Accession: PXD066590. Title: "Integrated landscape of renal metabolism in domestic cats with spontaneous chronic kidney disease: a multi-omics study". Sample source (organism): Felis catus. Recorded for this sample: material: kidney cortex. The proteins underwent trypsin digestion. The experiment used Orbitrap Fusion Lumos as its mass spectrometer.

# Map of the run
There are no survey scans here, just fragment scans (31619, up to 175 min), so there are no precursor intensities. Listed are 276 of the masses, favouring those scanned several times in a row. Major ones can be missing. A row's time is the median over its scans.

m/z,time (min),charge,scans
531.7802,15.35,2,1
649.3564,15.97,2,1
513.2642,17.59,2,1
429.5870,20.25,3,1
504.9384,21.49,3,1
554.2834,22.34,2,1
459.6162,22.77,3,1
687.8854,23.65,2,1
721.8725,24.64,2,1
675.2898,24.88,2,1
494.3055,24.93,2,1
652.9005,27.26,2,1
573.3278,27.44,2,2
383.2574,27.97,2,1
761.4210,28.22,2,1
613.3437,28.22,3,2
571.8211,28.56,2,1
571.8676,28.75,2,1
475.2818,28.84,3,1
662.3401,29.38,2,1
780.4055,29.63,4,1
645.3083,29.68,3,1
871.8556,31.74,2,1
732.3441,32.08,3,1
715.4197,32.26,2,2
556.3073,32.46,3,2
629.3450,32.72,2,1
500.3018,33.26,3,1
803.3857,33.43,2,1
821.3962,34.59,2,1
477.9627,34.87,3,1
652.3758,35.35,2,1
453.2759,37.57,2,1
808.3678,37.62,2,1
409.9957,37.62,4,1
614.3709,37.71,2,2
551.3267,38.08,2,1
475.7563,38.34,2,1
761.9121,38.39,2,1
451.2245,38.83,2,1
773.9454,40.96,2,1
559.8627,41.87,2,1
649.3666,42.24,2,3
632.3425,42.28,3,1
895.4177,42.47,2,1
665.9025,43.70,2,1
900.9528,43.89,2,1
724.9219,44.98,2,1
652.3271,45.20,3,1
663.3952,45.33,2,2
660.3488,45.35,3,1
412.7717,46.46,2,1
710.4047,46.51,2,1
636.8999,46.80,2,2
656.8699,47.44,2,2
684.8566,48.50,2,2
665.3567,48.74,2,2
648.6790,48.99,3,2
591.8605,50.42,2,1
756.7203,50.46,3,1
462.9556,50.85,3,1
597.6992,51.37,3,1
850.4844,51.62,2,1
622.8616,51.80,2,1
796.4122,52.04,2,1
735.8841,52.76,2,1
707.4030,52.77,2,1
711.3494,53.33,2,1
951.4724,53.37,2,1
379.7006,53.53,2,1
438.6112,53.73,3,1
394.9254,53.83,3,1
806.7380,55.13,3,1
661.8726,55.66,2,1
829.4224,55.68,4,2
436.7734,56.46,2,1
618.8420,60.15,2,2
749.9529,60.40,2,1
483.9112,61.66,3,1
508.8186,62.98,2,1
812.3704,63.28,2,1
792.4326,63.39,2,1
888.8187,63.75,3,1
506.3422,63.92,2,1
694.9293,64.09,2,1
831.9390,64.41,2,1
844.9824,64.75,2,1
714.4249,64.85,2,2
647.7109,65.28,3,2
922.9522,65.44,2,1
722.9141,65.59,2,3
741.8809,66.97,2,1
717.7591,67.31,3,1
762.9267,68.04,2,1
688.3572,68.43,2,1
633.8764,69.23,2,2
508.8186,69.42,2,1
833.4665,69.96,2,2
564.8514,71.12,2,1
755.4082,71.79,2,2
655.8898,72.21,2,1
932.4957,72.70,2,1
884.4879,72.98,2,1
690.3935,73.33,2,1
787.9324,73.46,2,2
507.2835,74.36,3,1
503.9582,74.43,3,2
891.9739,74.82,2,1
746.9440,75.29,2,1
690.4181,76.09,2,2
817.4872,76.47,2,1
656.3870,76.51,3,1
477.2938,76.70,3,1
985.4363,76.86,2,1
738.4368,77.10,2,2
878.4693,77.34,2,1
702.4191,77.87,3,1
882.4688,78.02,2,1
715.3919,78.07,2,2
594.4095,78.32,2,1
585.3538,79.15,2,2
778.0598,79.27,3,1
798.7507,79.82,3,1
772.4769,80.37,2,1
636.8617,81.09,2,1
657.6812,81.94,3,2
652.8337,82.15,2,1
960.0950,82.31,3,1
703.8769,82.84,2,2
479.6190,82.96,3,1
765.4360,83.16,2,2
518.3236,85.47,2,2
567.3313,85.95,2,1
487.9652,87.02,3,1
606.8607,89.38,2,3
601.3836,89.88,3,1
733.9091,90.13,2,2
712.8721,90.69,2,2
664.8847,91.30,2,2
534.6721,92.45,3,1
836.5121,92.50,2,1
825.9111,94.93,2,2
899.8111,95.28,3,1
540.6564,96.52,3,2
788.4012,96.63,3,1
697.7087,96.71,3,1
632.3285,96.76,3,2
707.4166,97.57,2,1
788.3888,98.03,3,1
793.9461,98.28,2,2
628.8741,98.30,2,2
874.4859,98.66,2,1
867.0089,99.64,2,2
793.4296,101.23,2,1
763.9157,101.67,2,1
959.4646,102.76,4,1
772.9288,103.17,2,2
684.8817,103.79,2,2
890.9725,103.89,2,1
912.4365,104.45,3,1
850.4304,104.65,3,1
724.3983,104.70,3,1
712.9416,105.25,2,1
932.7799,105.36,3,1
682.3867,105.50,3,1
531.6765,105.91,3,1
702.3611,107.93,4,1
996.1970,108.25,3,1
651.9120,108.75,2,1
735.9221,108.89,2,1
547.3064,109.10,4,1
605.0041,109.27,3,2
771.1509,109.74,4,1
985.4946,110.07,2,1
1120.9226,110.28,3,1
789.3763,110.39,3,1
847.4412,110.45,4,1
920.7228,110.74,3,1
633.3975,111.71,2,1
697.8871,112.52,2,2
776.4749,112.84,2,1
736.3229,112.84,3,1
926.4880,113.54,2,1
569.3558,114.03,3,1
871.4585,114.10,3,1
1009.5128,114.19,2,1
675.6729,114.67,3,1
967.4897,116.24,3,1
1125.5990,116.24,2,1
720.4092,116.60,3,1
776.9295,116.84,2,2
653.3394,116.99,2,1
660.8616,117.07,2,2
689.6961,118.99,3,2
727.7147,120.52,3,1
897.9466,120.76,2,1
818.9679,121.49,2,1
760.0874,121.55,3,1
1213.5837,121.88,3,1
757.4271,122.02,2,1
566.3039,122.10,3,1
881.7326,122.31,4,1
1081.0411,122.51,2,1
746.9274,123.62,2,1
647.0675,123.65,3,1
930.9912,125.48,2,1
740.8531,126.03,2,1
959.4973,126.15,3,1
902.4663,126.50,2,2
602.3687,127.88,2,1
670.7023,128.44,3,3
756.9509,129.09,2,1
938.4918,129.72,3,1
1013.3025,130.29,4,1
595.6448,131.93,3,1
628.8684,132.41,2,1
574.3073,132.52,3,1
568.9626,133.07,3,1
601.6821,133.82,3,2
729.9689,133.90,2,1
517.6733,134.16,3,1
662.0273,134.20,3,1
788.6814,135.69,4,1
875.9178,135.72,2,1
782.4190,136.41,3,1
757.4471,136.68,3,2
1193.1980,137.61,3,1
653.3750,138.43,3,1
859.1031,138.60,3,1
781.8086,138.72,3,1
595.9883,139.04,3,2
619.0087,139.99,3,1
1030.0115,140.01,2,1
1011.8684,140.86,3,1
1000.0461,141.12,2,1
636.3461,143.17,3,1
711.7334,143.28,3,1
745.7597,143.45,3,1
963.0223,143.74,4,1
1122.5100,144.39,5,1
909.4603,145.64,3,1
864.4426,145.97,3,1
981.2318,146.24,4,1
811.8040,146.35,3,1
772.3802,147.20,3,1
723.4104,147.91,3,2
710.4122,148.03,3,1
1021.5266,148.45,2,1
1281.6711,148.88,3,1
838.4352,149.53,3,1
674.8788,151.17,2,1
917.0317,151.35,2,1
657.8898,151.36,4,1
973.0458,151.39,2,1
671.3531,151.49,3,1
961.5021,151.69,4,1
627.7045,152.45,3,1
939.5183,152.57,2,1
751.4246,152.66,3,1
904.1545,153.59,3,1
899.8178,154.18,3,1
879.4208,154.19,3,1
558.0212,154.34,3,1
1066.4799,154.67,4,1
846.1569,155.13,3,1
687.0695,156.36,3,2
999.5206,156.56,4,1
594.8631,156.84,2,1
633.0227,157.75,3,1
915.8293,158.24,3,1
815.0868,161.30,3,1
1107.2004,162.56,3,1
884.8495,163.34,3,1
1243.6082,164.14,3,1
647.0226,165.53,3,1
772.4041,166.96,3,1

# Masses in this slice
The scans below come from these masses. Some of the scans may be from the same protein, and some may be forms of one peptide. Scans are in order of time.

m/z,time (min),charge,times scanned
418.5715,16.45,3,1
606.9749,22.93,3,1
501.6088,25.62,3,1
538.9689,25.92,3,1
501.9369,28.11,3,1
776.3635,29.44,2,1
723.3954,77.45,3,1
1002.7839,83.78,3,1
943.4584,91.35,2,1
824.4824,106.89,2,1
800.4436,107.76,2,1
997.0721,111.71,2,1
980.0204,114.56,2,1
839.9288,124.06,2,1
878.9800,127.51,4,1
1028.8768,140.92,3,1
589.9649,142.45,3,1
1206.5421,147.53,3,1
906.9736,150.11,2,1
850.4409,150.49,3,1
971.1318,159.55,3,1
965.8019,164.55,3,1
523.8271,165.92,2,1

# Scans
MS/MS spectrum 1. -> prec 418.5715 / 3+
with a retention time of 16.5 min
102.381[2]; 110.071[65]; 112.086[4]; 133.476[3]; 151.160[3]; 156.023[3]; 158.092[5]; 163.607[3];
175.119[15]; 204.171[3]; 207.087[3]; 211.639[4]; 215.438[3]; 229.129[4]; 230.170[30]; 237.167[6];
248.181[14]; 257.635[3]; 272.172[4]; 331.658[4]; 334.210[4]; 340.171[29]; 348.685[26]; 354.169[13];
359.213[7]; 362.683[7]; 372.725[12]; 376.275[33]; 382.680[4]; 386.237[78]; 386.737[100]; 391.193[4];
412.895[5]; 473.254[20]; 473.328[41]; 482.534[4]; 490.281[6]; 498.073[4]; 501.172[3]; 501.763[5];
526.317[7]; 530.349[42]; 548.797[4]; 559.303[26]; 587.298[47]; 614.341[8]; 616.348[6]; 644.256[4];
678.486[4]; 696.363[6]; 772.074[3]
Identified fragments: 376.275 [y1 +K[TMT6plex]], 473.328 [y2 +P], 237.167 [y2^2], 530.349 [y3 +G], 334.210 [y4^2 +H], 359.213 [b1 +[TMT6plex]-E], 473.254 [b2 +N], 587.298 [b3 +N], 362.683 [b4^2 +H], 391.193 [b5^2 +G], 354.169 [b4-NH3^2], 382.680 [b5-NH3^2], 559.303 [a3], 412.895 [precursor-NH3^3], 110.071 [imm(H)], 230.170 [cleaved tag]
First choice: [TMT6plex]-ENNHGPK[TMT6plex]
ID confidence: 99%
Protein: C2 domain-containing protein (MYOF, A0ABI7XJ63)

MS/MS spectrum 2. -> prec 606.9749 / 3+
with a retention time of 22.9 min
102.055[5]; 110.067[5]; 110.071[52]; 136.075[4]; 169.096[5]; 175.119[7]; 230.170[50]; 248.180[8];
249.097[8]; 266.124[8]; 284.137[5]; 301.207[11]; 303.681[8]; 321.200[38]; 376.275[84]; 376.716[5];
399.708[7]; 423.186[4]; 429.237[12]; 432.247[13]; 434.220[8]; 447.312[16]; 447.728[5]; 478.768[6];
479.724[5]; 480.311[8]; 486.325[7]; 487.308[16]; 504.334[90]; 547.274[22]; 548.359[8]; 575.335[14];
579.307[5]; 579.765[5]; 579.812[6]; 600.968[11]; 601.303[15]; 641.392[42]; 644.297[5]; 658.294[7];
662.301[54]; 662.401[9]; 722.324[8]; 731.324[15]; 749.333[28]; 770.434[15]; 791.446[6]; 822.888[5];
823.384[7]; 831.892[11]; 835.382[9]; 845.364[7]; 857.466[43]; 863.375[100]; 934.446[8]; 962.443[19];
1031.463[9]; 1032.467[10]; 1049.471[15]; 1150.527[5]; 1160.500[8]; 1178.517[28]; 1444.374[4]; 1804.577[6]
Identified fragments: 376.275 [y1 +K[TMT6plex]], 504.334 [y2 +Q], 641.392 [y3 +H], 321.200 [y3^2], 770.434 [y4 +E], 857.466 [y5 +S], 429.237 [y5^2], 478.768 [y6^2 +V], 579.307 [y8^2 +SN], 301.207 [b1 +[TMT6plex]-A], 432.247 [b2 +M], 547.274 [b3 +D], 662.301 [b4 +D], 749.333 [b5 +S], 863.375 [b6 +N], 962.443 [b7 +V], 1049.471 [b8 +S], 1178.517 [b9 +E], 658.294 [b10^2 +H], 722.324 [b11^2 +Q], 486.325 [y2-H2O], 487.308 [y2-NH3], 376.716 [y4-H2O^2], 731.324 [b5-H2O], 845.364 [b6-H2O], 1031.463 [b8-H2O], 1160.500 [b9-H2O], 835.382 [a6], 934.446 [a7], 1150.527 [a9], 600.968 [precursor-H2O^3], 601.303 [precursor-NH3^3], 266.124 [internal HQ], 102.055 [imm(E)], 110.071 [imm(H)], 230.170 [cleaved tag], 579.812 [y8^2 iso1], 1032.467 [b8-H2O iso1]
First choice: [TMT6plex]-AMDDSNVSEHQK[TMT6plex]
ID confidence: 99%
Protein: Choline/carnitine acyltransferase domain-containing protein (CRAT, A0ABI7XV32)

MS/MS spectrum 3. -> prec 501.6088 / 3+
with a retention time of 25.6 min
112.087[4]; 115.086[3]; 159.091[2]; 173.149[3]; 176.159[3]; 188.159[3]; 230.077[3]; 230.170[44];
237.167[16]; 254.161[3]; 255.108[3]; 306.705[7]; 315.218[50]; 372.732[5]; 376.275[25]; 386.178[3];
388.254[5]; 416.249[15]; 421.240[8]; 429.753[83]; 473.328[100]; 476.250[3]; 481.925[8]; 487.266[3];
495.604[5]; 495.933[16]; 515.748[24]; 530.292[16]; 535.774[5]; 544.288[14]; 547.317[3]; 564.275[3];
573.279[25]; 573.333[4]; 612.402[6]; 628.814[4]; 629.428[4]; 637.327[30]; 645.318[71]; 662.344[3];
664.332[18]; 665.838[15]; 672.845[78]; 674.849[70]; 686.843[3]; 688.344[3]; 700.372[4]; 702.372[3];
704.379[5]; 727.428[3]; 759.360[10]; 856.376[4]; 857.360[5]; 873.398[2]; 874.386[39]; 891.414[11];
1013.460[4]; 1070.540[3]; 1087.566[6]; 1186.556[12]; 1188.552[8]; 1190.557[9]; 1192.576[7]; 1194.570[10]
Identified fragments: 376.275 [y1 +K[TMT6plex]], 473.328 [y2 +P], 237.167 [y2^2], 629.428 [y3 +R], 315.218 [y3^2], 372.732 [y4^2 +D], 429.753 [y5^2 +N], 487.266 [y6^2 +D], 1087.566 [y7 +N], 544.288 [y7^2], 416.249 [b1 +[TMT6plex]-W], 530.292 [b2 +N], 645.318 [b3 +D], 759.360 [b4 +N], 874.386 [b5 +D], 515.748 [b6^2 +R], 564.275 [b7^2 +P], 612.402 [y3-NH3], 306.705 [y3-NH3^2], 727.428 [y4-NH3], 421.240 [y5-NH3^2], 1070.540 [y7-NH3], 535.774 [y7-NH3^2], 856.376 [b5-H2O], 857.360 [b5-NH3], 1013.460 [b6-NH3], 388.254 [a1], 495.604 [precursor-H2O^3], 495.933 [precursor-NH3^3], 230.077 [internal ND], 254.161 [internal RP], 386.178 [internal NDR], 112.087 [imm(R-NH3)], 159.091 [imm(W)], 230.170 [cleaved tag]
First choice: [TMT6plex]-WNDNDRPK[TMT6plex]
ID confidence: 99%
Protein: medium-chain acyl-CoA ligase (ACSM1, A0ABI7Z394)

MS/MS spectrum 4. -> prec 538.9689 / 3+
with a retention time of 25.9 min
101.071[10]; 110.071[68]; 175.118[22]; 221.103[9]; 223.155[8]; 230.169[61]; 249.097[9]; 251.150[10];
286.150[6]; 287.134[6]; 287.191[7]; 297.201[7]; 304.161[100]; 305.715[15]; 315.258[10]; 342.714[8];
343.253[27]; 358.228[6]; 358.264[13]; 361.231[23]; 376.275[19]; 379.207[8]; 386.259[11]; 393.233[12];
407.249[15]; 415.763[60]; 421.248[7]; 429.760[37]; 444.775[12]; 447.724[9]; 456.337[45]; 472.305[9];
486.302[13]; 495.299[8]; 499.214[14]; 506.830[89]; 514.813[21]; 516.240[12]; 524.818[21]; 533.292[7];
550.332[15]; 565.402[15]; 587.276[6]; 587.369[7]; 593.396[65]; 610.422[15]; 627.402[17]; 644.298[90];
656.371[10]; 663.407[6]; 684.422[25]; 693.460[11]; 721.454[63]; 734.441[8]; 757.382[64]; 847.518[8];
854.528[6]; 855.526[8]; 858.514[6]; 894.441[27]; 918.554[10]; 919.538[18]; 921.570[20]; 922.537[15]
Identified fragments: 175.118 [y1 +R], 304.161 [y2 +E], 516.240 [y4 +PD], 587.276 [y5 +A], 644.298 [y6 +G], 757.382 [y7 +L], 894.441 [y8 +H], 447.724 [y8^2], 343.253 [b1 +[TMT6plex]-I], 456.337 [b2 +L], 593.396 [b3 +H], 297.201 [b3^2], 721.454 [b4 +Q], 361.231 [b4^2], 858.514 [b5 +H], 429.760 [b5^2], 486.302 [b6^2 +L], 514.813 [b7^2 +G], 550.332 [b8^2 +A], 656.371 [b10^2 +PD], 286.150 [y2-H2O], 287.134 [y2-NH3], 499.214 [y4-NH3], 421.248 [b5-NH3^2], 315.258 [a1], 565.402 [a3], 693.460 [a4], 533.292 [precursor-NH3^3], 223.155 [internal LH-CO], 251.150 [internal LH], 379.207 [internal LHQ], 101.071 [imm(Q)], 110.071 [imm(H)], 230.169 [cleaved tag]
First choice: [TMT6plex]-ILHQHLGAPDER
ID confidence: 99%
Protein: C2 domain-containing protein (MYOF, A0ABI7XJ63)

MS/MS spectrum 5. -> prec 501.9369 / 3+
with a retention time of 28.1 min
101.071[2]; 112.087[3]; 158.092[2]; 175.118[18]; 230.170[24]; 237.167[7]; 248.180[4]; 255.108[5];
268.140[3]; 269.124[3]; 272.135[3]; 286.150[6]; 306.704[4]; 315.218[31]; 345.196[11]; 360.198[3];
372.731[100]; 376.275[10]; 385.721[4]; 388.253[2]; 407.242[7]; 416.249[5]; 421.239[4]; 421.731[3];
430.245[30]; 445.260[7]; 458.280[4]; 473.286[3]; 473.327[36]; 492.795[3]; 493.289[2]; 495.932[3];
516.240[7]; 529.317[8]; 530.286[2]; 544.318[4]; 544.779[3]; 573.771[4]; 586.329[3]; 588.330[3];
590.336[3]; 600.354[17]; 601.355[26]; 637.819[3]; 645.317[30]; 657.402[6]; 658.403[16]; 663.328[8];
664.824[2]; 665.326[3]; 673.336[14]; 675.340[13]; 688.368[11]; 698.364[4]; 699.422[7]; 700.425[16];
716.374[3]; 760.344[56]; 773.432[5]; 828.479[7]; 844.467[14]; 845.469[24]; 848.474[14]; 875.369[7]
Against scan 3, the neutral mass is about 0.98 Da heavier. Recurring here: that scan's b1, b2, b3, y1, y2, y2^2, y3^2 and y4^2. Shifted by that mass, divided by the ion's charge: that scan's b4 to 760.344, b5 to 875.369, b6^2 to 516.240, y5^2 to 430.245, y7^2 to 544.779.
Identified fragments: 376.275 [y1 +K[TMT6plex]], 473.327 [y2 +P], 237.167 [y2^2], 315.218 [y3^2 +R], 372.731 [y4^2 +D], 430.245 [y5^2 +N[Deamidated]], 544.779 [y7^2 +ND], 416.249 [b1 +[TMT6plex]-W], 530.286 [b2 +N], 645.317 [b3 +D], 760.344 [b4 +N[Deamidated]], 875.369 [b5 +D], 516.240 [b6^2 +R], 306.704 [y3-NH3^2], 421.239 [y5-H2O^2], 421.731 [y5-NH3^2], 388.253 [a1], 495.932 [precursor-H2O^3], 272.135 [internal DR], 112.087 [imm(R-NH3)], 230.170 [cleaved tag]
First choice: [TMT6plex]-WNDN[Deamidated]DRPK[TMT6plex]
ID confidence: 99%
Protein: medium-chain acyl-CoA ligase (ACSM1, A0ABI7Z394)

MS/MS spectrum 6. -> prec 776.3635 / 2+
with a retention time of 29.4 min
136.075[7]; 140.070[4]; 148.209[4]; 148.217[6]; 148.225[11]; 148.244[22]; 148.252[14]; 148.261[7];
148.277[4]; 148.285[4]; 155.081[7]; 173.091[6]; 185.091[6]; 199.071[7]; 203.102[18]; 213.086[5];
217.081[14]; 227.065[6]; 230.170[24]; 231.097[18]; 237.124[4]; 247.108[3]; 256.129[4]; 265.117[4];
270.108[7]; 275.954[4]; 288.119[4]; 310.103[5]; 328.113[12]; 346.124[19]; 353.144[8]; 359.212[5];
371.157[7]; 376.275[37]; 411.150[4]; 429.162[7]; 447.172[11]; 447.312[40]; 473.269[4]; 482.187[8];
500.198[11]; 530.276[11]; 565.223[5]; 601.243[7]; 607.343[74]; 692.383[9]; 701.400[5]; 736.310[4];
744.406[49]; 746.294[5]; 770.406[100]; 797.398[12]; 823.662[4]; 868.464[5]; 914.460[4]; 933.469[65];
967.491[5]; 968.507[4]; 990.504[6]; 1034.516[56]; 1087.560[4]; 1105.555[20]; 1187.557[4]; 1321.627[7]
Identified fragments: 376.275 [y1 +K[TMT6plex]], 447.312 [y2 +A], 607.343 [y3 +C[Carbamidomethyl]], 770.406 [y4 +Y], 933.469 [y5 +Y], 1034.516 [y6 +T], 1105.555 [y7 +A], 1321.627 [y9 +DT], 231.097 [b2 +TE], 346.124 [b3 +D], 447.172 [b4 +T], 213.086 [b2-H2O], 328.113 [b3-H2O], 429.162 [b4-H2O], 500.198 [b5-H2O], 601.243 [b6-H2O], 203.102 [a2], 155.081 [internal TA-H2O], 173.091 [internal TA], 199.071 [internal DT-H2O], 217.081 [internal DT], 237.124 [internal TY-CO], 247.108 [internal TY-H2O], 265.117 [internal TY], 270.108 [internal DTA-H2O], 288.119 [internal DTA], 136.075 [imm(Y)], 230.170 [cleaved tag]
First choice: TEDTATYYC[Carbamidomethyl]AK[TMT6plex]
ID confidence: 99%
Protein: Ig-like domain-containing protein (A0ABI7Y1J8)

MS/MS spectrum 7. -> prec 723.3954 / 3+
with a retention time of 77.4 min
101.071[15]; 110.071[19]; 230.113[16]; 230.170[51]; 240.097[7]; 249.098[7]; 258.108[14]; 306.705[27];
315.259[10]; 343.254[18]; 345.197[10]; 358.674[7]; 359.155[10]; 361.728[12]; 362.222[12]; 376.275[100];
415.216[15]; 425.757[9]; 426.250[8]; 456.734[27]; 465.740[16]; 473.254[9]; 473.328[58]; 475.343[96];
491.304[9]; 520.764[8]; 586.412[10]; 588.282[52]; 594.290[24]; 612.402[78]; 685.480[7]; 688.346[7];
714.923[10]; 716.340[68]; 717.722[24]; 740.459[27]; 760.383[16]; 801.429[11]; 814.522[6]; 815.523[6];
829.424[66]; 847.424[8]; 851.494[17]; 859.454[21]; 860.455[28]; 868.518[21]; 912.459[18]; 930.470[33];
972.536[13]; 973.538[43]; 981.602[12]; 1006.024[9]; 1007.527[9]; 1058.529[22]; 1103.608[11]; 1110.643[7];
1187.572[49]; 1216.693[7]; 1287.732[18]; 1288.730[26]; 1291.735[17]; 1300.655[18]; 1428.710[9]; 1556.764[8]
Identified fragments: 376.275 [y1 +K[TMT6plex]], 475.343 [y2 +V], 612.402 [y3 +H], 306.705 [y3^2], 740.459 [y4 +Q], 868.518 [y5 +Q], 981.602 [y6 +L], 491.304 [y6^2], 1110.643 [y7 +E], 345.197 [b1 +[TMT6plex]-D], 473.254 [b2 +Q], 588.282 [b3 +D], 716.340 [b4 +Q], 829.424 [b5 +L], 930.470 [b6 +T], 1058.529 [b7 +Q], 1187.572 [b8 +E], 1300.655 [b9 +L], 1428.710 [b10 +Q], 1556.764 [b11 +Q], 847.424 [b12^2 +H], 362.222 [y4-NH3^2], 851.494 [y5-NH3], 426.250 [y5-NH3^2], 912.459 [b6-H2O], 688.346 [a4], 801.429 [a5], 717.722 [precursor-NH3^3], 230.113 [internal TQ], 240.097 [internal QE-H2O], 258.108 [internal QE], 359.155 [internal TQE], 101.071 [imm(Q)], 110.071 [imm(H)], 230.170 [cleaved tag]
First choice: [TMT6plex]-DQDQLTQELQQHVK[TMT6plex]
ID confidence: 99%
Protein: medium-chain acyl-CoA ligase (ACSM1, A0ABI7Z394)
Probably mixed in: [TMT6plex]-IC[Carbamidomethyl]QEVLPK[TMT6plex], 2+, precursor 722.93. Ions: 473.328 [y2], 586.412 [y3], 685.480 [y4], 760.383 [b4], 814.522 [y5], 859.454 [b5], 972.536 [b6]

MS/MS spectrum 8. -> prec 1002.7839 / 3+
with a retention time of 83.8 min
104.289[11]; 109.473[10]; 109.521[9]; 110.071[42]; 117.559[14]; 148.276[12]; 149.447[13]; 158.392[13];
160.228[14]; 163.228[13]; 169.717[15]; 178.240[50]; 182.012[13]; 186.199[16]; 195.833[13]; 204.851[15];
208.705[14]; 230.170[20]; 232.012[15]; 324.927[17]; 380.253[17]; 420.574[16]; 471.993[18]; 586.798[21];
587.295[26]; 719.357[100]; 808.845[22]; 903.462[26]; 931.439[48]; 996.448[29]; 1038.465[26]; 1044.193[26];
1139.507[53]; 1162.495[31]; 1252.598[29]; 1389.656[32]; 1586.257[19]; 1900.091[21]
Identified fragments: none
First choice: no peptide assigned
Seems to contain ions of: [TMT6plex]-C[Carbamidomethyl]TLDPDAC[Carbamidomethyl]HTTDHLTEQAVEFC[Carbamidomethyl]R, 3+, precursor 1002.45. Ions: 719.357 [b4], 931.439 [b6], 1038.465 [y8], 1139.507 [y9], 1252.598 [y10], 1389.656 [y11]

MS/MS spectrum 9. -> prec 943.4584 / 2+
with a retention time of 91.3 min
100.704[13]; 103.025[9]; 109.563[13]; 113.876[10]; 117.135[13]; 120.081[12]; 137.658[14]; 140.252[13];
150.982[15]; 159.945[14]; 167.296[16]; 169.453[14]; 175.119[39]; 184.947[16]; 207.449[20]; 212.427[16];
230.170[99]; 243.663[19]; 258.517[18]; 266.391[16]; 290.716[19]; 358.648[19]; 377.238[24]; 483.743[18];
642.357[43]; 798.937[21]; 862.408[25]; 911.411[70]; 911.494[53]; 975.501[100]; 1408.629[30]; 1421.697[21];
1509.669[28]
Identified fragments: 175.119 [y1 +R], 975.501 [y10], 1408.629 [y14], 1509.669 [y15 +T], 377.238 [b1 +[TMT6plex]-F], 911.411 [b6], 120.081 [imm(F)], 230.170 [cleaved tag]
First choice: [TMT6plex]-FTSAC[Carbamidomethyl]DLGGC[Carbamidomethyl]TGALAR
ID confidence: 90%
Protein: Acetylserotonin O-methyltransferase like (ASMTL, A0ABI7VV65)

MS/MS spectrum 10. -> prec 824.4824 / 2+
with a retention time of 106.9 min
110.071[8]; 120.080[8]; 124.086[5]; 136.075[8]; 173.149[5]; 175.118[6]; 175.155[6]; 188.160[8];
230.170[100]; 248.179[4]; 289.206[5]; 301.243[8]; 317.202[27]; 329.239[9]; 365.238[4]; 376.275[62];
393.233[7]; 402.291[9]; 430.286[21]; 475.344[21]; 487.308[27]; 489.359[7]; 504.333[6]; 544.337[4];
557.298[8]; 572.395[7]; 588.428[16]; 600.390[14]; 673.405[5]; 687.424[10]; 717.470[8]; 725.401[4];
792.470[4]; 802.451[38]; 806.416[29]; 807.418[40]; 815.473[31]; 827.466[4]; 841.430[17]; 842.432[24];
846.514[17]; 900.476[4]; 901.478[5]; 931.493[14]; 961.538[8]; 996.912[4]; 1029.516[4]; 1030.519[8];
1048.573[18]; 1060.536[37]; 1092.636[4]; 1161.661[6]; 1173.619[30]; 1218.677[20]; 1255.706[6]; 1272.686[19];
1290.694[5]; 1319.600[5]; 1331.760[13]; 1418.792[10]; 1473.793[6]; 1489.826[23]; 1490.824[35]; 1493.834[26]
Identified fragments: 376.275 [y1 +K[TMT6plex]], 475.344 [y2 +V], 588.428 [y3 +I], 717.470 [y4 +E], 846.514 [y5 +E], 961.538 [y6 +D], 1048.573 [y7 +S], 1161.661 [y8 +L], 1218.677 [y9 +G], 1331.760 [y10 +L], 317.202 [b1 +[TMT6plex]-S], 430.286 [b2 +L], 487.308 [b3 +G], 600.390 [b4 +L], 687.424 [b5 +S], 802.451 [b6 +D], 931.493 [b7 +E], 1060.536 [b8 +E], 1173.619 [b9 +I], 1272.686 [b10 +V], 289.206 [a1], 402.291 [a2], 572.395 [a4], 815.473 [precursor-H2O^2], 230.170 [cleaved tag]
First choice: [TMT6plex]-SLGLSDEEIVK[TMT6plex]
ID confidence: 99%
Protein: leucine--tRNA ligase (LARS1, A0ABI7Y1U2)

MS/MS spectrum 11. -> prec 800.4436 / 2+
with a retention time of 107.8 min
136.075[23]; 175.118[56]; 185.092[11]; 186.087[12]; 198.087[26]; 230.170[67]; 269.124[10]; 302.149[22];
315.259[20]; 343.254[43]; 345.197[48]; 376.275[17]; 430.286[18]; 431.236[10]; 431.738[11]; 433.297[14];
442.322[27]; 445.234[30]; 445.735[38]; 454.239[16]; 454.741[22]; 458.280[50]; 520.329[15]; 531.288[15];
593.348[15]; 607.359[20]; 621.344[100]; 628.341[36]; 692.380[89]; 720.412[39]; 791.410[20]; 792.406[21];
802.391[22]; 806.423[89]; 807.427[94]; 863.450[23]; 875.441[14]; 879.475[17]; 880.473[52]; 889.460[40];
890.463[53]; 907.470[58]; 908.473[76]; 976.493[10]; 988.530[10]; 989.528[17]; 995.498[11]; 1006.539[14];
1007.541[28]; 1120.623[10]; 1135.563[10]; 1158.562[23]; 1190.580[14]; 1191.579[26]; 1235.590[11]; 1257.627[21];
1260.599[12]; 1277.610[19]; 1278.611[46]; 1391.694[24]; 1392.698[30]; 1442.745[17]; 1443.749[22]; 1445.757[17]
Identified fragments: 376.275 [y1 +K[TMT6plex]], 433.297 [y2 +G], 520.329 [y3 +S], 607.359 [y4 +S], 880.473 [y6 +SW], 995.498 [y7 +D], 1158.562 [y8 +Y], 1257.627 [y9 +V], 343.254 [b1 +[TMT6plex]-L], 442.322 [b2 +V], 720.412 [b4 +YD], 863.450 [y6-NH3], 431.738 [y6-H2O^2], 315.259 [a1], 136.075 [imm(Y)], 230.170 [cleaved tag]
First choice: [TMT6plex]-LVYDSWSSGK[TMT6plex]
ID confidence: 99%
Protein: Ketimine reductase mu-crystallin (CRYM, A0ABI7YTM2)

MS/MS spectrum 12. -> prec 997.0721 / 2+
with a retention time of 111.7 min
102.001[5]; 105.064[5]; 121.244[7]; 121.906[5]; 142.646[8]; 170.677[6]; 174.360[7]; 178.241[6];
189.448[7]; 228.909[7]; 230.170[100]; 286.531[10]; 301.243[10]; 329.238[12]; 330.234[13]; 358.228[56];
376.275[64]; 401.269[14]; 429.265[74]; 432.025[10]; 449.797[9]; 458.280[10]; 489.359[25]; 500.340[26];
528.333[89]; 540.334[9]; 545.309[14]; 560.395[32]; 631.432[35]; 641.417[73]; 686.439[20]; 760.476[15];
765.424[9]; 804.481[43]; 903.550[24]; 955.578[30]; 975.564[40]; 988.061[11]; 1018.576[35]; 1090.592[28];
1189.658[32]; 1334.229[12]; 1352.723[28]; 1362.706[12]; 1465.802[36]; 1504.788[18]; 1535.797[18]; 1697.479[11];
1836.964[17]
Identified fragments: 376.275 [y1 +K[TMT6plex]], 489.359 [y2 +L], 560.395 [y3 +A], 631.432 [y4 +A], 760.476 [y5 +E], 975.564 [y7 +SQ], 1090.592 [y8 +D], 1189.658 [y9 +V], 1352.723 [y10 +Y], 1465.802 [y11 +L], 358.228 [b1 +[TMT6plex]-Q], 429.265 [b2 +A], 528.333 [b3 +V], 641.417 [b4 +L], 804.481 [b5 +Y], 903.550 [b6 +V], 1018.576 [b7 +D], 1362.706 [b10 +SQE], 1504.788 [b12 +AA], 330.234 [a1], 401.269 [a2], 500.340 [a3], 988.061 [precursor-H2O^2], 230.170 [cleaved tag]
First choice: [TMT6plex]-QAVLYVDSQEAALK[TMT6plex]
ID confidence: 99%
Protein: Ketimine reductase mu-crystallin (CRYM, A0ABI7YTM2)

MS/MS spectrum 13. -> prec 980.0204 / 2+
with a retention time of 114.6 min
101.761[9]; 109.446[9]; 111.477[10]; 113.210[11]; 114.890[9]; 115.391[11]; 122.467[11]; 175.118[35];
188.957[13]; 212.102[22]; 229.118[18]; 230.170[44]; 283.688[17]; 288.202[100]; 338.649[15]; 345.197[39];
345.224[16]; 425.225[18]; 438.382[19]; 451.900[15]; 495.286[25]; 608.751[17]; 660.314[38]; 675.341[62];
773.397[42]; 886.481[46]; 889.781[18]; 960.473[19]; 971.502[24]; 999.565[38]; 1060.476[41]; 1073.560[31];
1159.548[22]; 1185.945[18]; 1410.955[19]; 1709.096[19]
Identified fragments: 175.118 [y1 +R], 288.202 [y2 +I], 675.341 [y6], 960.473 [y9 +LGD], 1073.560 [y10 +L], 345.197 [b1 +[TMT6plex]-D], 660.314 [b4 +NSN], 773.397 [b5 +I], 886.481 [b6 +I], 999.565 [b7 +L], 971.502 [precursor-NH3^2], 229.118 [internal DI], 230.170 [cleaved tag]
First choice: [TMT6plex]-DNSNIILLGDSQGDIR
ID confidence: 99%
Protein: 5'-nucleotidase (NT5C3A, A0ABI7WGX9)

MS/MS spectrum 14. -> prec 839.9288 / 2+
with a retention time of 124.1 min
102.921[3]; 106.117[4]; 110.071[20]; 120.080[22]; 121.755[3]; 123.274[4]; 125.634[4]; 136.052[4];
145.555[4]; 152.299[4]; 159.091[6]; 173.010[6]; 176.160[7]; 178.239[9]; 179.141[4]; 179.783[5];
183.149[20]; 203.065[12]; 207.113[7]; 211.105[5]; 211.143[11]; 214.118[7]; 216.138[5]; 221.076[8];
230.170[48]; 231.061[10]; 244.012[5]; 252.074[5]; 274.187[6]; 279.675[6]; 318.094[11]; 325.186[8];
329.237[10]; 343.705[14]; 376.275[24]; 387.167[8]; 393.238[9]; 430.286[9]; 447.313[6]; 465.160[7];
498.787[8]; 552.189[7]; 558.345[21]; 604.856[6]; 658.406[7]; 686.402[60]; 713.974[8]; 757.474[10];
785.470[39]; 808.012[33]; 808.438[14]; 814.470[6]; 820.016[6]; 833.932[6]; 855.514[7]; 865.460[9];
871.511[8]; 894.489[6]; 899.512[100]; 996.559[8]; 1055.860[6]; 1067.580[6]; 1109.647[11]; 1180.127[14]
Identified fragments: 221.076 [y2 +DS], 329.237 [b1 +[TMT6plex]-V], 430.286 [b2 +T], 558.345 [b3 +Q], 686.402 [b4 +Q], 785.470 [b5 +V], 899.512 [b6 +N], 996.559 [b7 +P], 1109.647 [b8 +I], 203.065 [y2-H2O], 318.094 [y3-H2O], 552.189 [y5-H2O], 658.406 [a4], 757.474 [a5], 183.149 [internal PI-CO], 211.143 [internal PI], 214.118 [internal VN], 231.061 [internal DD], 325.186 [internal NPI], 465.160 [internal FSDD], 120.080 [imm(F)], 230.170 [cleaved tag]
First choice: [TMT6plex]-VTQQVNPIFSDDS
ID confidence: 99%
Protein: GMP reductase (GMPR2, A0ABI8A1I7)

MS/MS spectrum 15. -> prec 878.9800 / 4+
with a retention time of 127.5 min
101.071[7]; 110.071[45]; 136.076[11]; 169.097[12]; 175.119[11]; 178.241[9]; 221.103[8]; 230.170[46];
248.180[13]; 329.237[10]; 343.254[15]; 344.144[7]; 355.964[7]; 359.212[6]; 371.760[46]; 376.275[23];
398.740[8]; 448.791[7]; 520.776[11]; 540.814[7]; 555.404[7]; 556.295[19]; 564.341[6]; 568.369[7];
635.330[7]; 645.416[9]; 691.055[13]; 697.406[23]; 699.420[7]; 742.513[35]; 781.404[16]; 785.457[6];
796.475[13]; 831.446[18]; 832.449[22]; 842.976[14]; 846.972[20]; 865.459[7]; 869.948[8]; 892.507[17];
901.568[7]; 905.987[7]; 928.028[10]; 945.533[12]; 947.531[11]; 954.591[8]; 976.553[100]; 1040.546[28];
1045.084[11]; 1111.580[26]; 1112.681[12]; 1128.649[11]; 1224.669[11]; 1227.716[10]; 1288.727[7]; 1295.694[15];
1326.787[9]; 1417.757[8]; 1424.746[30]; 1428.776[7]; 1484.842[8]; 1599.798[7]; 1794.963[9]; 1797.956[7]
Identified fragments: 376.275 [y1 +K[TMT6plex]], 742.513 [y4 +PIR], 371.760 [y4^2], 248.180 [y4^3], 954.591 [y6 +PD], 1128.649 [y8 +SS], 1227.716 [y9 +V], 1326.787 [y10 +V], 699.420 [y11^2 +A], 842.976 [y14^2 +AES], 892.507 [y15^2 +V], 928.028 [y16^2 +A], 976.553 [y17^2 +P], 1045.084 [y18^2 +H], 343.254 [b1 +[TMT6plex]-I], 568.369 [b4 +GPA], 697.406 [b5 +E], 796.475 [b6 +V], 1040.546 [b8 +EN[Deamidated]], 1111.580 [b9 +A], 1224.669 [b10 +L], 1295.694 [b11 +A], 1424.746 [b12 +E], 781.404 [b13^2 +H], 865.459 [b15^2 +PA], 905.987 [b16-H2O^2], 169.097 [internal PA], 344.144 [internal VEN[Deamidated]], 110.071 [imm(H)], 230.170 [cleaved tag]
First choice: [TMT6plex]-IGPAEVEN[Deamidated]ALAEHPAVAESAVVSSPDPIRK[TMT6plex]
ID confidence: 95%
Protein: medium-chain acyl-CoA ligase (ACSM1, A0ABI7Z394)

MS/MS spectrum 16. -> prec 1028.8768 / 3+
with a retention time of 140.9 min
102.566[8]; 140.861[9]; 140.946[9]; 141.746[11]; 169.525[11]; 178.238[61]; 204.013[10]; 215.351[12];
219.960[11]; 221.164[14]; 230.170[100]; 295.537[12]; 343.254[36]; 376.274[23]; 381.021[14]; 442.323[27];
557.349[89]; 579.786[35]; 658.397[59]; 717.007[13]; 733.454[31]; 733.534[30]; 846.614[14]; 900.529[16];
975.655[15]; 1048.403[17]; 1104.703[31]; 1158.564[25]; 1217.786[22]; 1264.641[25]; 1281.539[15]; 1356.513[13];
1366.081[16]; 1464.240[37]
Identified fragments: 376.274 [y1 +K[TMT6plex]], 733.534 [y2 +K[TMT6plex]], 846.614 [y3 +I], 975.655 [y4 +E], 1104.703 [y5 +E], 1217.786 [y6 +L], 733.454 [y8^2 +TF], 1264.641 [y17^2], 343.254 [b1 +[TMT6plex]-I], 442.323 [b2 +V], 557.349 [b3 +D], 658.397 [b4 +T], 1158.564 [b8], 230.170 [cleaved tag]
First choice: [TMT6plex]-IVDTPC[Carbamidomethyl]NEMNTDTFLEEIK[TMT6plex]K[TMT6plex]
ID confidence: 99%
Protein: t-SNARE coiled-coil homology domain-containing protein (A0ABI7WK06)

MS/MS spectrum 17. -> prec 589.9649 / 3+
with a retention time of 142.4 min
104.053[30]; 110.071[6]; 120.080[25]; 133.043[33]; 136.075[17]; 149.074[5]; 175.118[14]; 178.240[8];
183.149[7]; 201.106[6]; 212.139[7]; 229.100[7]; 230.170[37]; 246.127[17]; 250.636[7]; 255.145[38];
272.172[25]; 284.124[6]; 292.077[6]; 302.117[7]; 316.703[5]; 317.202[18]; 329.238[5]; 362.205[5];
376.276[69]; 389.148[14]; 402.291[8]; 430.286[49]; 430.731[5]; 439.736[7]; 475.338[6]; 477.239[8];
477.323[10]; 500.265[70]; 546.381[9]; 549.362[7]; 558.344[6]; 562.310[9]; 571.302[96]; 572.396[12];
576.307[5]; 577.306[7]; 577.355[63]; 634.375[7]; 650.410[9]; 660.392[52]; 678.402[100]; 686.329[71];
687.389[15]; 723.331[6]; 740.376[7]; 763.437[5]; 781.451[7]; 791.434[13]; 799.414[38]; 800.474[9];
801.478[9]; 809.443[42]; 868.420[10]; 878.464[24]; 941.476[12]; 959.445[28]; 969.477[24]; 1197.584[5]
Identified fragments: 175.118 [y1 +R], 272.172 [y2 +P], 500.265 [y4 +PM], 250.636 [y4^2], 571.302 [y5 +A], 686.329 [y6 +D], 799.414 [y7 +L], 959.445 [y8 +C[Carbamidomethyl]], 317.202 [b1 +[TMT6plex]-S], 430.286 [b2 +I], 577.355 [b3 +F], 678.402 [b4 +T], 809.443 [b5 +M], 969.477 [b6 +C[Carbamidomethyl]], 1197.584 [b8 +LD], 255.145 [y2-NH3], 660.392 [b4-H2O], 791.434 [b5-H2O], 402.291 [a2], 549.362 [a3], 650.410 [a4], 781.451 [a5], 941.476 [a6], 201.106 [internal PM-CO], 229.100 [internal PM], 284.124 [internal DAP], 292.077 [internal MC[Carbamidomethyl]], 362.205 [internal IFT], 389.148 [internal C[Carbamidomethyl]LD], 104.053 [imm(M)], 120.080 [imm(F)], 133.043 [imm(C(cam))], 230.170 [cleaved tag]
First choice: [TMT6plex]-SIFTMC[Carbamidomethyl]LDAPMPR
ID confidence: 99%
Protein: Choline/carnitine acyltransferase domain-containing protein (CRAT, A0ABI7XV32)

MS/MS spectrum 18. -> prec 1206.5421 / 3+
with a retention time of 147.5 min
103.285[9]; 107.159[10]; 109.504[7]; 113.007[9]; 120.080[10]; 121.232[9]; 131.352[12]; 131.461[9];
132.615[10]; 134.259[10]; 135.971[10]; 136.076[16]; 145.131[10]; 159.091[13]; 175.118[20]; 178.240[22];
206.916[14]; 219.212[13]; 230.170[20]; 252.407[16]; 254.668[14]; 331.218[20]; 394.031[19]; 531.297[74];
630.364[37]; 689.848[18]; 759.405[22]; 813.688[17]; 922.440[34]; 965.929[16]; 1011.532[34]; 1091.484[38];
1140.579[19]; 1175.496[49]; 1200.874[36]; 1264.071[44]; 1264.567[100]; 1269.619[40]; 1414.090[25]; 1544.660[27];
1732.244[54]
Identified fragments: 175.118 [y1 +R], 1011.532 [y8], 1140.579 [y9 +E], 1269.619 [y10 +E], 922.440 [y15^2], 1264.071 [y21^2], 331.218 [b1 +[TMT6plex]-T], 531.297 [b3 +AE], 630.364 [b4 +V], 759.405 [b5 +E], 1091.484 [b8 +C[Carbamidomethyl]GD], 965.929 [b15^2], 1414.090 [b23^2], 1200.874 [precursor-NH3^3], 120.080 [imm(F)], 136.076 [imm(Y)], 159.091 [imm(W)], 230.170 [cleaved tag], 1264.567 [y21^2 iso1]
First choice: [TMT6plex]-TAEVEC[Carbamidomethyl]GDFYNSGDRATMDEEGYIWFLGR
ID confidence: 90%
Protein: medium-chain acyl-CoA ligase (ACSM1, A0ABI7Z394)

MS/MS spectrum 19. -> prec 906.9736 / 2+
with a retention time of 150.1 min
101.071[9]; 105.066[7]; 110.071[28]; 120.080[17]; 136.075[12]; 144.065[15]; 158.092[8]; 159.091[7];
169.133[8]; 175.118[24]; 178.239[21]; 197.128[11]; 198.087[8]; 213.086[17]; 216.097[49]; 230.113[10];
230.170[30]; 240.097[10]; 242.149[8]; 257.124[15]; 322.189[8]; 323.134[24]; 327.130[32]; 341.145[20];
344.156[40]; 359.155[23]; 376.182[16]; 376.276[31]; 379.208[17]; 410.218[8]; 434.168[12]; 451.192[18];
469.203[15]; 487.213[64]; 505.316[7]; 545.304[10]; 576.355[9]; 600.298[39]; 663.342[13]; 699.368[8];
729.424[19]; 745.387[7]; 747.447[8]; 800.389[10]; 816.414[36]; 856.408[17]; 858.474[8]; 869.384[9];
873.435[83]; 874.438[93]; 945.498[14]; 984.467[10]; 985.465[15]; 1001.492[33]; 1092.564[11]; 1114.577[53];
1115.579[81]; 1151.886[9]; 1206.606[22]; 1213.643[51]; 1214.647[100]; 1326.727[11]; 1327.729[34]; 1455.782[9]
Identified fragments: 175.118 [y1 +R], 322.189 [y2 +F], 379.208 [y3 +G], 816.414 [y7], 873.435 [y8 +G], 1001.492 [y9 +Q], 1114.577 [y10 +L], 1213.643 [y11 +V], 1326.727 [y12 +I], 144.065 [b1 +[Acetyl]-T], 359.155 [b3 +SQ], 487.213 [b4 +Q], 600.298 [b5 +I], 699.368 [b6 +V], 158.092 [y1-NH3], 856.408 [y8-NH3], 984.467 [y9-NH3], 213.086 [b2-H2O], 341.145 [b3-H2O], 469.203 [b4-H2O], 344.156 [internal SQQ], 101.071 [imm(Q)], 120.080 [imm(F)], 159.091 [imm(W)]
First choice: [Acetyl]-TSQQIVLQGPGPWGFR
ID confidence: 99%
Protein: PDZ and LIM domain 1 (PDLIM1, A0ABI7XWP8)

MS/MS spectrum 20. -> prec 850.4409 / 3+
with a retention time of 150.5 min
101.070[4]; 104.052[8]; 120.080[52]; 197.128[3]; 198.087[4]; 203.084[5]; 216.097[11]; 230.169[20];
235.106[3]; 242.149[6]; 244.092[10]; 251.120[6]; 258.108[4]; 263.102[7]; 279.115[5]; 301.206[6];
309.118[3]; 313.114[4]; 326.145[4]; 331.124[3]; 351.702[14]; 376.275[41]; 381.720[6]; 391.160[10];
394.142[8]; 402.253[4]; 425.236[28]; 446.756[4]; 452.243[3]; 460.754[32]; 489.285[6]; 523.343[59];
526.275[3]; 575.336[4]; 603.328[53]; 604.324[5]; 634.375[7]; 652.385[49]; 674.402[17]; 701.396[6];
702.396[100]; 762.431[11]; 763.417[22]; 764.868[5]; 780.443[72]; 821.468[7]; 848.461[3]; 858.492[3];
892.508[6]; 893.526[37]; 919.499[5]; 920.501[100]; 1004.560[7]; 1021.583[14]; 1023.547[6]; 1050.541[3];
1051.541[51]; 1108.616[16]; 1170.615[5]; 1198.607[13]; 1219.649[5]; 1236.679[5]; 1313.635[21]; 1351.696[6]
Identified fragments: 376.275 [y1 +K[TMT6plex]], 523.343 [y2 +F], 652.385 [y3 +E], 780.443 [y4 +Q], 893.526 [y5 +I], 1021.583 [y6 +Q], 1108.616 [y7 +S], 1236.679 [y8 +Q], 1351.696 [y9 +D], 301.206 [b1 +[TMT6plex]-A], 402.253 [b2 +T], 489.285 [b3 +S], 603.328 [b4 +N], 702.396 [b5 +V], 920.501 [b7 +FA], 1051.541 [b8 +M], 1198.607 [b9 +F], 1313.635 [b10 +D], 634.375 [y3-H2O], 762.431 [y4-H2O], 763.417 [y4-NH3], 381.720 [y4-H2O^2], 1004.560 [y6-NH3], 1219.649 [y8-NH3], 575.336 [a4], 674.402 [a5], 892.508 [a7], 1023.547 [a8], 1170.615 [a9], 198.087 [internal QS-H2O], 203.084 [internal AM], 216.097 [internal QS], 235.106 [internal FD-CO], 242.149 [internal QI], 244.092 [internal DQ], 251.120 [internal MF-CO], 258.108 [internal QE], 263.102 [internal FD], 279.115 [internal MF], 313.114 [internal DQS-H2O], 331.124 [internal DQS], 391.160 [internal FDQ], 394.142 [internal MFD], 101.070 [imm(Q)], 104.052 [imm(M)], 120.080 [imm(F)], 230.169 [cleaved tag]
First choice: [TMT6plex]-ATSNVFAMFDQSQIQEFK[TMT6plex]
ID confidence: 99%
Protein: EF-hand domain-containing protein (COX11, A0ABI7WII9)

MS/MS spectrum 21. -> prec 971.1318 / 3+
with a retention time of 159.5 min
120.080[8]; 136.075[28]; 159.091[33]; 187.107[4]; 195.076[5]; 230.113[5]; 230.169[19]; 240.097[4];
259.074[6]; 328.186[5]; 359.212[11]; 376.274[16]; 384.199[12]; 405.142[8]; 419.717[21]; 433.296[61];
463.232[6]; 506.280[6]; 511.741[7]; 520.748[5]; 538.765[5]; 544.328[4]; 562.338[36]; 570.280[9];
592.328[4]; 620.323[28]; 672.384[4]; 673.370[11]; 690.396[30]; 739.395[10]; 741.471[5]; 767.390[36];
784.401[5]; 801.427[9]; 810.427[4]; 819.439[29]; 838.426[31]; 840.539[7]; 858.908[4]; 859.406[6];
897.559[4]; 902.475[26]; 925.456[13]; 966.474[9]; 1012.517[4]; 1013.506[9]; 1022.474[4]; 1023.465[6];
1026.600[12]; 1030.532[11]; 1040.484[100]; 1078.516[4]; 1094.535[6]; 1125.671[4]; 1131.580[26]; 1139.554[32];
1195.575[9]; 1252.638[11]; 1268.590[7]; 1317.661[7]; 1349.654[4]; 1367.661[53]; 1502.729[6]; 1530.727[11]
Identified fragments: 376.274 [y1 +K[TMT6plex]], 433.296 [y2 +G], 562.338 [y3 +E], 690.396 [y4 +Q], 819.439 [y5 +E], 966.474 [y6 +M[Oxidation]], 1094.535 [y7 +Q], 1195.575 [y8 +T], 359.212 [b1 +[TMT6plex]-E], 506.280 [b2 +F], 620.323 [b3 +N], 767.390 [b4 +F], 838.426 [b5 +A], 925.456 [b6 +S], 1040.484 [b7 +D], 1139.554 [b8 +V], 1252.638 [b9 +L], 1367.661 [b10 +D], 1530.727 [b11 +Y], 544.328 [y3-H2O], 672.384 [y4-H2O], 673.370 [y4-NH3], 801.427 [y5-H2O], 902.475 [y6-CH4SO], 1030.532 [y7-CH4SO], 538.765 [y7-H2O^2], 1131.580 [y8-CH4SO], 1317.661 [y9-CH4SO], 1022.474 [b7-H2O], 1023.465 [b7-NH3], 1349.654 [b10-H2O], 592.328 [a3], 739.395 [a4], 810.427 [a5], 1502.729 [a11], 230.113 [internal TQ], 328.186 [internal DVL], 405.142 [internal QM[Oxidation]E], 120.080 [imm(F)], 136.075 [imm(Y)], 159.091 [imm(W)], 230.169 [cleaved tag]
First choice: [TMT6plex]-EFNFASDVLDYWTQM[Oxidation]EQEGK[TMT6plex]
ID confidence: 99%
Protein: medium-chain acyl-CoA ligase (ACSM1, A0ABI7Z394)

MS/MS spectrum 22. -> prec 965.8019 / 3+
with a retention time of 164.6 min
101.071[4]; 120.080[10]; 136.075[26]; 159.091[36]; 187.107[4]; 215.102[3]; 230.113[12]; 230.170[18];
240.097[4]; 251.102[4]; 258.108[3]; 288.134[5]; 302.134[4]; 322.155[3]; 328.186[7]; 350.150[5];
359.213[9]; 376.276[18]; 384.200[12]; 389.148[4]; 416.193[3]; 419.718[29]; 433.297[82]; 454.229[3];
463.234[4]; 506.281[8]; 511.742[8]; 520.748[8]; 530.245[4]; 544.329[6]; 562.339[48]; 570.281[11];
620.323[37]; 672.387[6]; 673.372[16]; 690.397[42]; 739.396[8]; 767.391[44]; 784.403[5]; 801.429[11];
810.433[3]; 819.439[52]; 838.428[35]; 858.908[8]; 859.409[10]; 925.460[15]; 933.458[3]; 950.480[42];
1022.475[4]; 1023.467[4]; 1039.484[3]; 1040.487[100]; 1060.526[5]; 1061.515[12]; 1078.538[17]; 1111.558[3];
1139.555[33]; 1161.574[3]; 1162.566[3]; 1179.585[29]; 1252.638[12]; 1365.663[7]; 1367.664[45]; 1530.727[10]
Against scan 21, the neutral mass is about 15.99 Da lighter. Shared peaks include that scan's b9, b10, b11, y1, y2, y3, y4 and y5. Moved by the same mass: that scan's y6 to 950.480, y7 to 1078.538, y8 to 1179.585.
Identified fragments: 376.276 [y1 +K[TMT6plex]], 433.297 [y2 +G], 562.339 [y3 +E], 690.397 [y4 +Q], 819.439 [y5 +E], 950.480 [y6 +M], 1078.538 [y7 +Q], 1179.585 [y8 +T], 1365.663 [y9 +W], 359.213 [b1 +[TMT6plex]-E], 506.281 [b2 +F], 620.323 [b3 +N], 767.391 [b4 +F], 838.428 [b5 +A], 925.460 [b6 +S], 1040.487 [b7 +D], 1139.555 [b8 +V], 1252.638 [b9 +L], 1367.664 [b10 +D], 1530.727 [b11 +Y], 544.329 [y3-H2O], 672.387 [y4-H2O], 673.372 [y4-NH3], 801.429 [y5-H2O], 933.458 [y6-NH3], 1060.526 [y7-H2O], 1061.515 [y7-NH3], 1161.574 [y8-H2O], 1162.566 [y8-NH3], 1022.475 [b7-H2O], 1023.467 [b7-NH3], 739.396 [a4], 810.433 [a5], 1111.558 [a8], 187.107 [internal DV-CO], 215.102 [internal DV], 230.113 [internal TQ], 240.097 [internal EQ-H2O], 258.108 [internal EQ], 288.134 [internal WT], 302.134 [internal SDV], 322.155 [internal YW-CO], 328.186 [internal DVL], 350.150 [internal YW], 389.148 [internal QME], 416.193 [internal WTQ], 101.071 [imm(Q)], 120.080 [imm(F)], 136.075 [imm(Y)], 159.091 [imm(W)], 230.170 [cleaved tag]
First choice: [TMT6plex]-EFNFASDVLDYWTQMEQEGK[TMT6plex]
ID confidence: 99%
Protein: medium-chain acyl-CoA ligase (ACSM1, A0ABI7Z394)

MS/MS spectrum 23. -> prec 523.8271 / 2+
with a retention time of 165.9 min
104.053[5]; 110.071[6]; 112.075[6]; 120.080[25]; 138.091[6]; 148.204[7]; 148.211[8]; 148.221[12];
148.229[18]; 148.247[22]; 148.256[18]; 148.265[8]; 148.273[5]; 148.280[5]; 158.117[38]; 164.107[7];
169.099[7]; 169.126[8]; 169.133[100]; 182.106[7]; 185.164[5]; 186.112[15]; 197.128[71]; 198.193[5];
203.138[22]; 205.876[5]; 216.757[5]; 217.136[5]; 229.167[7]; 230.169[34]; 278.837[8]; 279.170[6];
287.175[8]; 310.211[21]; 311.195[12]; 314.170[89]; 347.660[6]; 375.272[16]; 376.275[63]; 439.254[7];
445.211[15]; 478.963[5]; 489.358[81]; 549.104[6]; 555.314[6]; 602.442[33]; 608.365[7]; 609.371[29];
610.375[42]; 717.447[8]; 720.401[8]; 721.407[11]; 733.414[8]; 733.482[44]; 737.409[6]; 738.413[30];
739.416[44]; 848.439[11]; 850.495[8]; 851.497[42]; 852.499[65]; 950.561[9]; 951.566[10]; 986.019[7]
Identified fragments: 376.275 [y1 +K[TMT6plex]], 489.358 [y2 +L], 602.442 [y3 +L], 445.211 [b4], 104.053 [imm(M)], 230.169 [cleaved tag]
First choice: [Acetyl]-M[Oxidation]AALLLK[TMT6plex]
ID confidence: 95%
Protein: Phosphodiesterase (PDE8B, A0ABI7YYR9)

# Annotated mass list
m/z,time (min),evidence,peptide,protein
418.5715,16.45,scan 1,[TMT6plex]-ENNHGPK[TMT6plex],MYOF
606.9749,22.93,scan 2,[TMT6plex]-AMDDSNVSEHQK[TMT6plex],CRAT
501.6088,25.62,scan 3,[TMT6plex]-WNDNDRPK[TMT6plex],ACSM1
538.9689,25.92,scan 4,[TMT6plex]-ILHQHLGAPDER,MYOF
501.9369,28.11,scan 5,[TMT6plex]-WNDN[Deamidated]DRPK[TMT6plex],ACSM1
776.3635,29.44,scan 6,TEDTATYYC[Carbamidomethyl]AK[TMT6plex],Ig-like domain-containing protein (A0ABI7Y1J8)
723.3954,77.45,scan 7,[TMT6plex]-DQDQLTQELQQHVK[TMT6plex],ACSM1
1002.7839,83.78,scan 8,unknown,-
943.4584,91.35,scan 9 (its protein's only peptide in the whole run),[TMT6plex]-FTSAC[Carbamidomethyl]DLGGC[Carbamidomethyl]TGALAR,ASMTL (rests on one peptide)
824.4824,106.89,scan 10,[TMT6plex]-SLGLSDEEIVK[TMT6plex],LARS1
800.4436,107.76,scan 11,[TMT6plex]-LVYDSWSSGK[TMT6plex],CRYM
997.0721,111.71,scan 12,[TMT6plex]-QAVLYVDSQEAALK[TMT6plex],CRYM
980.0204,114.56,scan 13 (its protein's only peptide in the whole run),[TMT6plex]-DNSNIILLGDSQGDIR,NT5C3A (rests on one peptide)
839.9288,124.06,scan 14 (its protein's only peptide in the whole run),[TMT6plex]-VTQQVNPIFSDDS,GMPR2 (rests on one peptide)
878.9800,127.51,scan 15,[TMT6plex]-IGPAEVEN[Deamidated]ALAEHPAVAESAVVSSPDPIRK[TMT6plex],ACSM1
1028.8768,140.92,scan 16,[TMT6plex]-IVDTPC[Carbamidomethyl]NEMNTDTFLEEIK[TMT6plex]K[TMT6plex],t-SNARE coiled-coil homology domain-containing protein (A0ABI7WK06)
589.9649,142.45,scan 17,[TMT6plex]-SIFTMC[Carbamidomethyl]LDAPMPR,CRAT
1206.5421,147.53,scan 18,[TMT6plex]-TAEVEC[Carbamidomethyl]GDFYNSGDRATMDEEGYIWFLGR,ACSM1
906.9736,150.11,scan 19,[Acetyl]-TSQQIVLQGPGPWGFR,PDLIM1
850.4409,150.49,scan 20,[TMT6plex]-ATSNVFAMFDQSQIQEFK[TMT6plex],COX11
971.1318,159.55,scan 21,[TMT6plex]-EFNFASDVLDYWTQM[Oxidation]EQEGK[TMT6plex],ACSM1
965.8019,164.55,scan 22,[TMT6plex]-EFNFASDVLDYWTQMEQEGK[TMT6plex],ACSM1
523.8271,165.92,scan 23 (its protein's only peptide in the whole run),[Acetyl]-M[Oxidation]AALLLK[TMT6plex],PDE8B (rests on one peptide)

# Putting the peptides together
- Scans 1 and 4: 2 peptides of C2 domain-containing protein (MYOF, A0ABI7XJ63). These scans cover residues 823-829 and 1734-1745 of its 2080 residues.
- Scans 2 and 17: 2 peptides of Choline/carnitine acyltransferase domain-containing protein (CRAT, A0ABI7XV32). These scans cover residues 282-294 and 481-492 of its 626 residues.
- Scans 3, 5, 7, 15, 18, 21 and 22: 5 peptides of medium-chain acyl-CoA ligase (ACSM1, A0ABI7Z394). These scans cover residues 40-67, 439-467, 479-508 and 525-538 of its 577 residues.
- Scans 11 and 12: 2 peptides of Ketimine reductase mu-crystallin (CRYM, A0ABI7YTM2). These scans cover residues 243-256 and 305-314 of its 314 residues.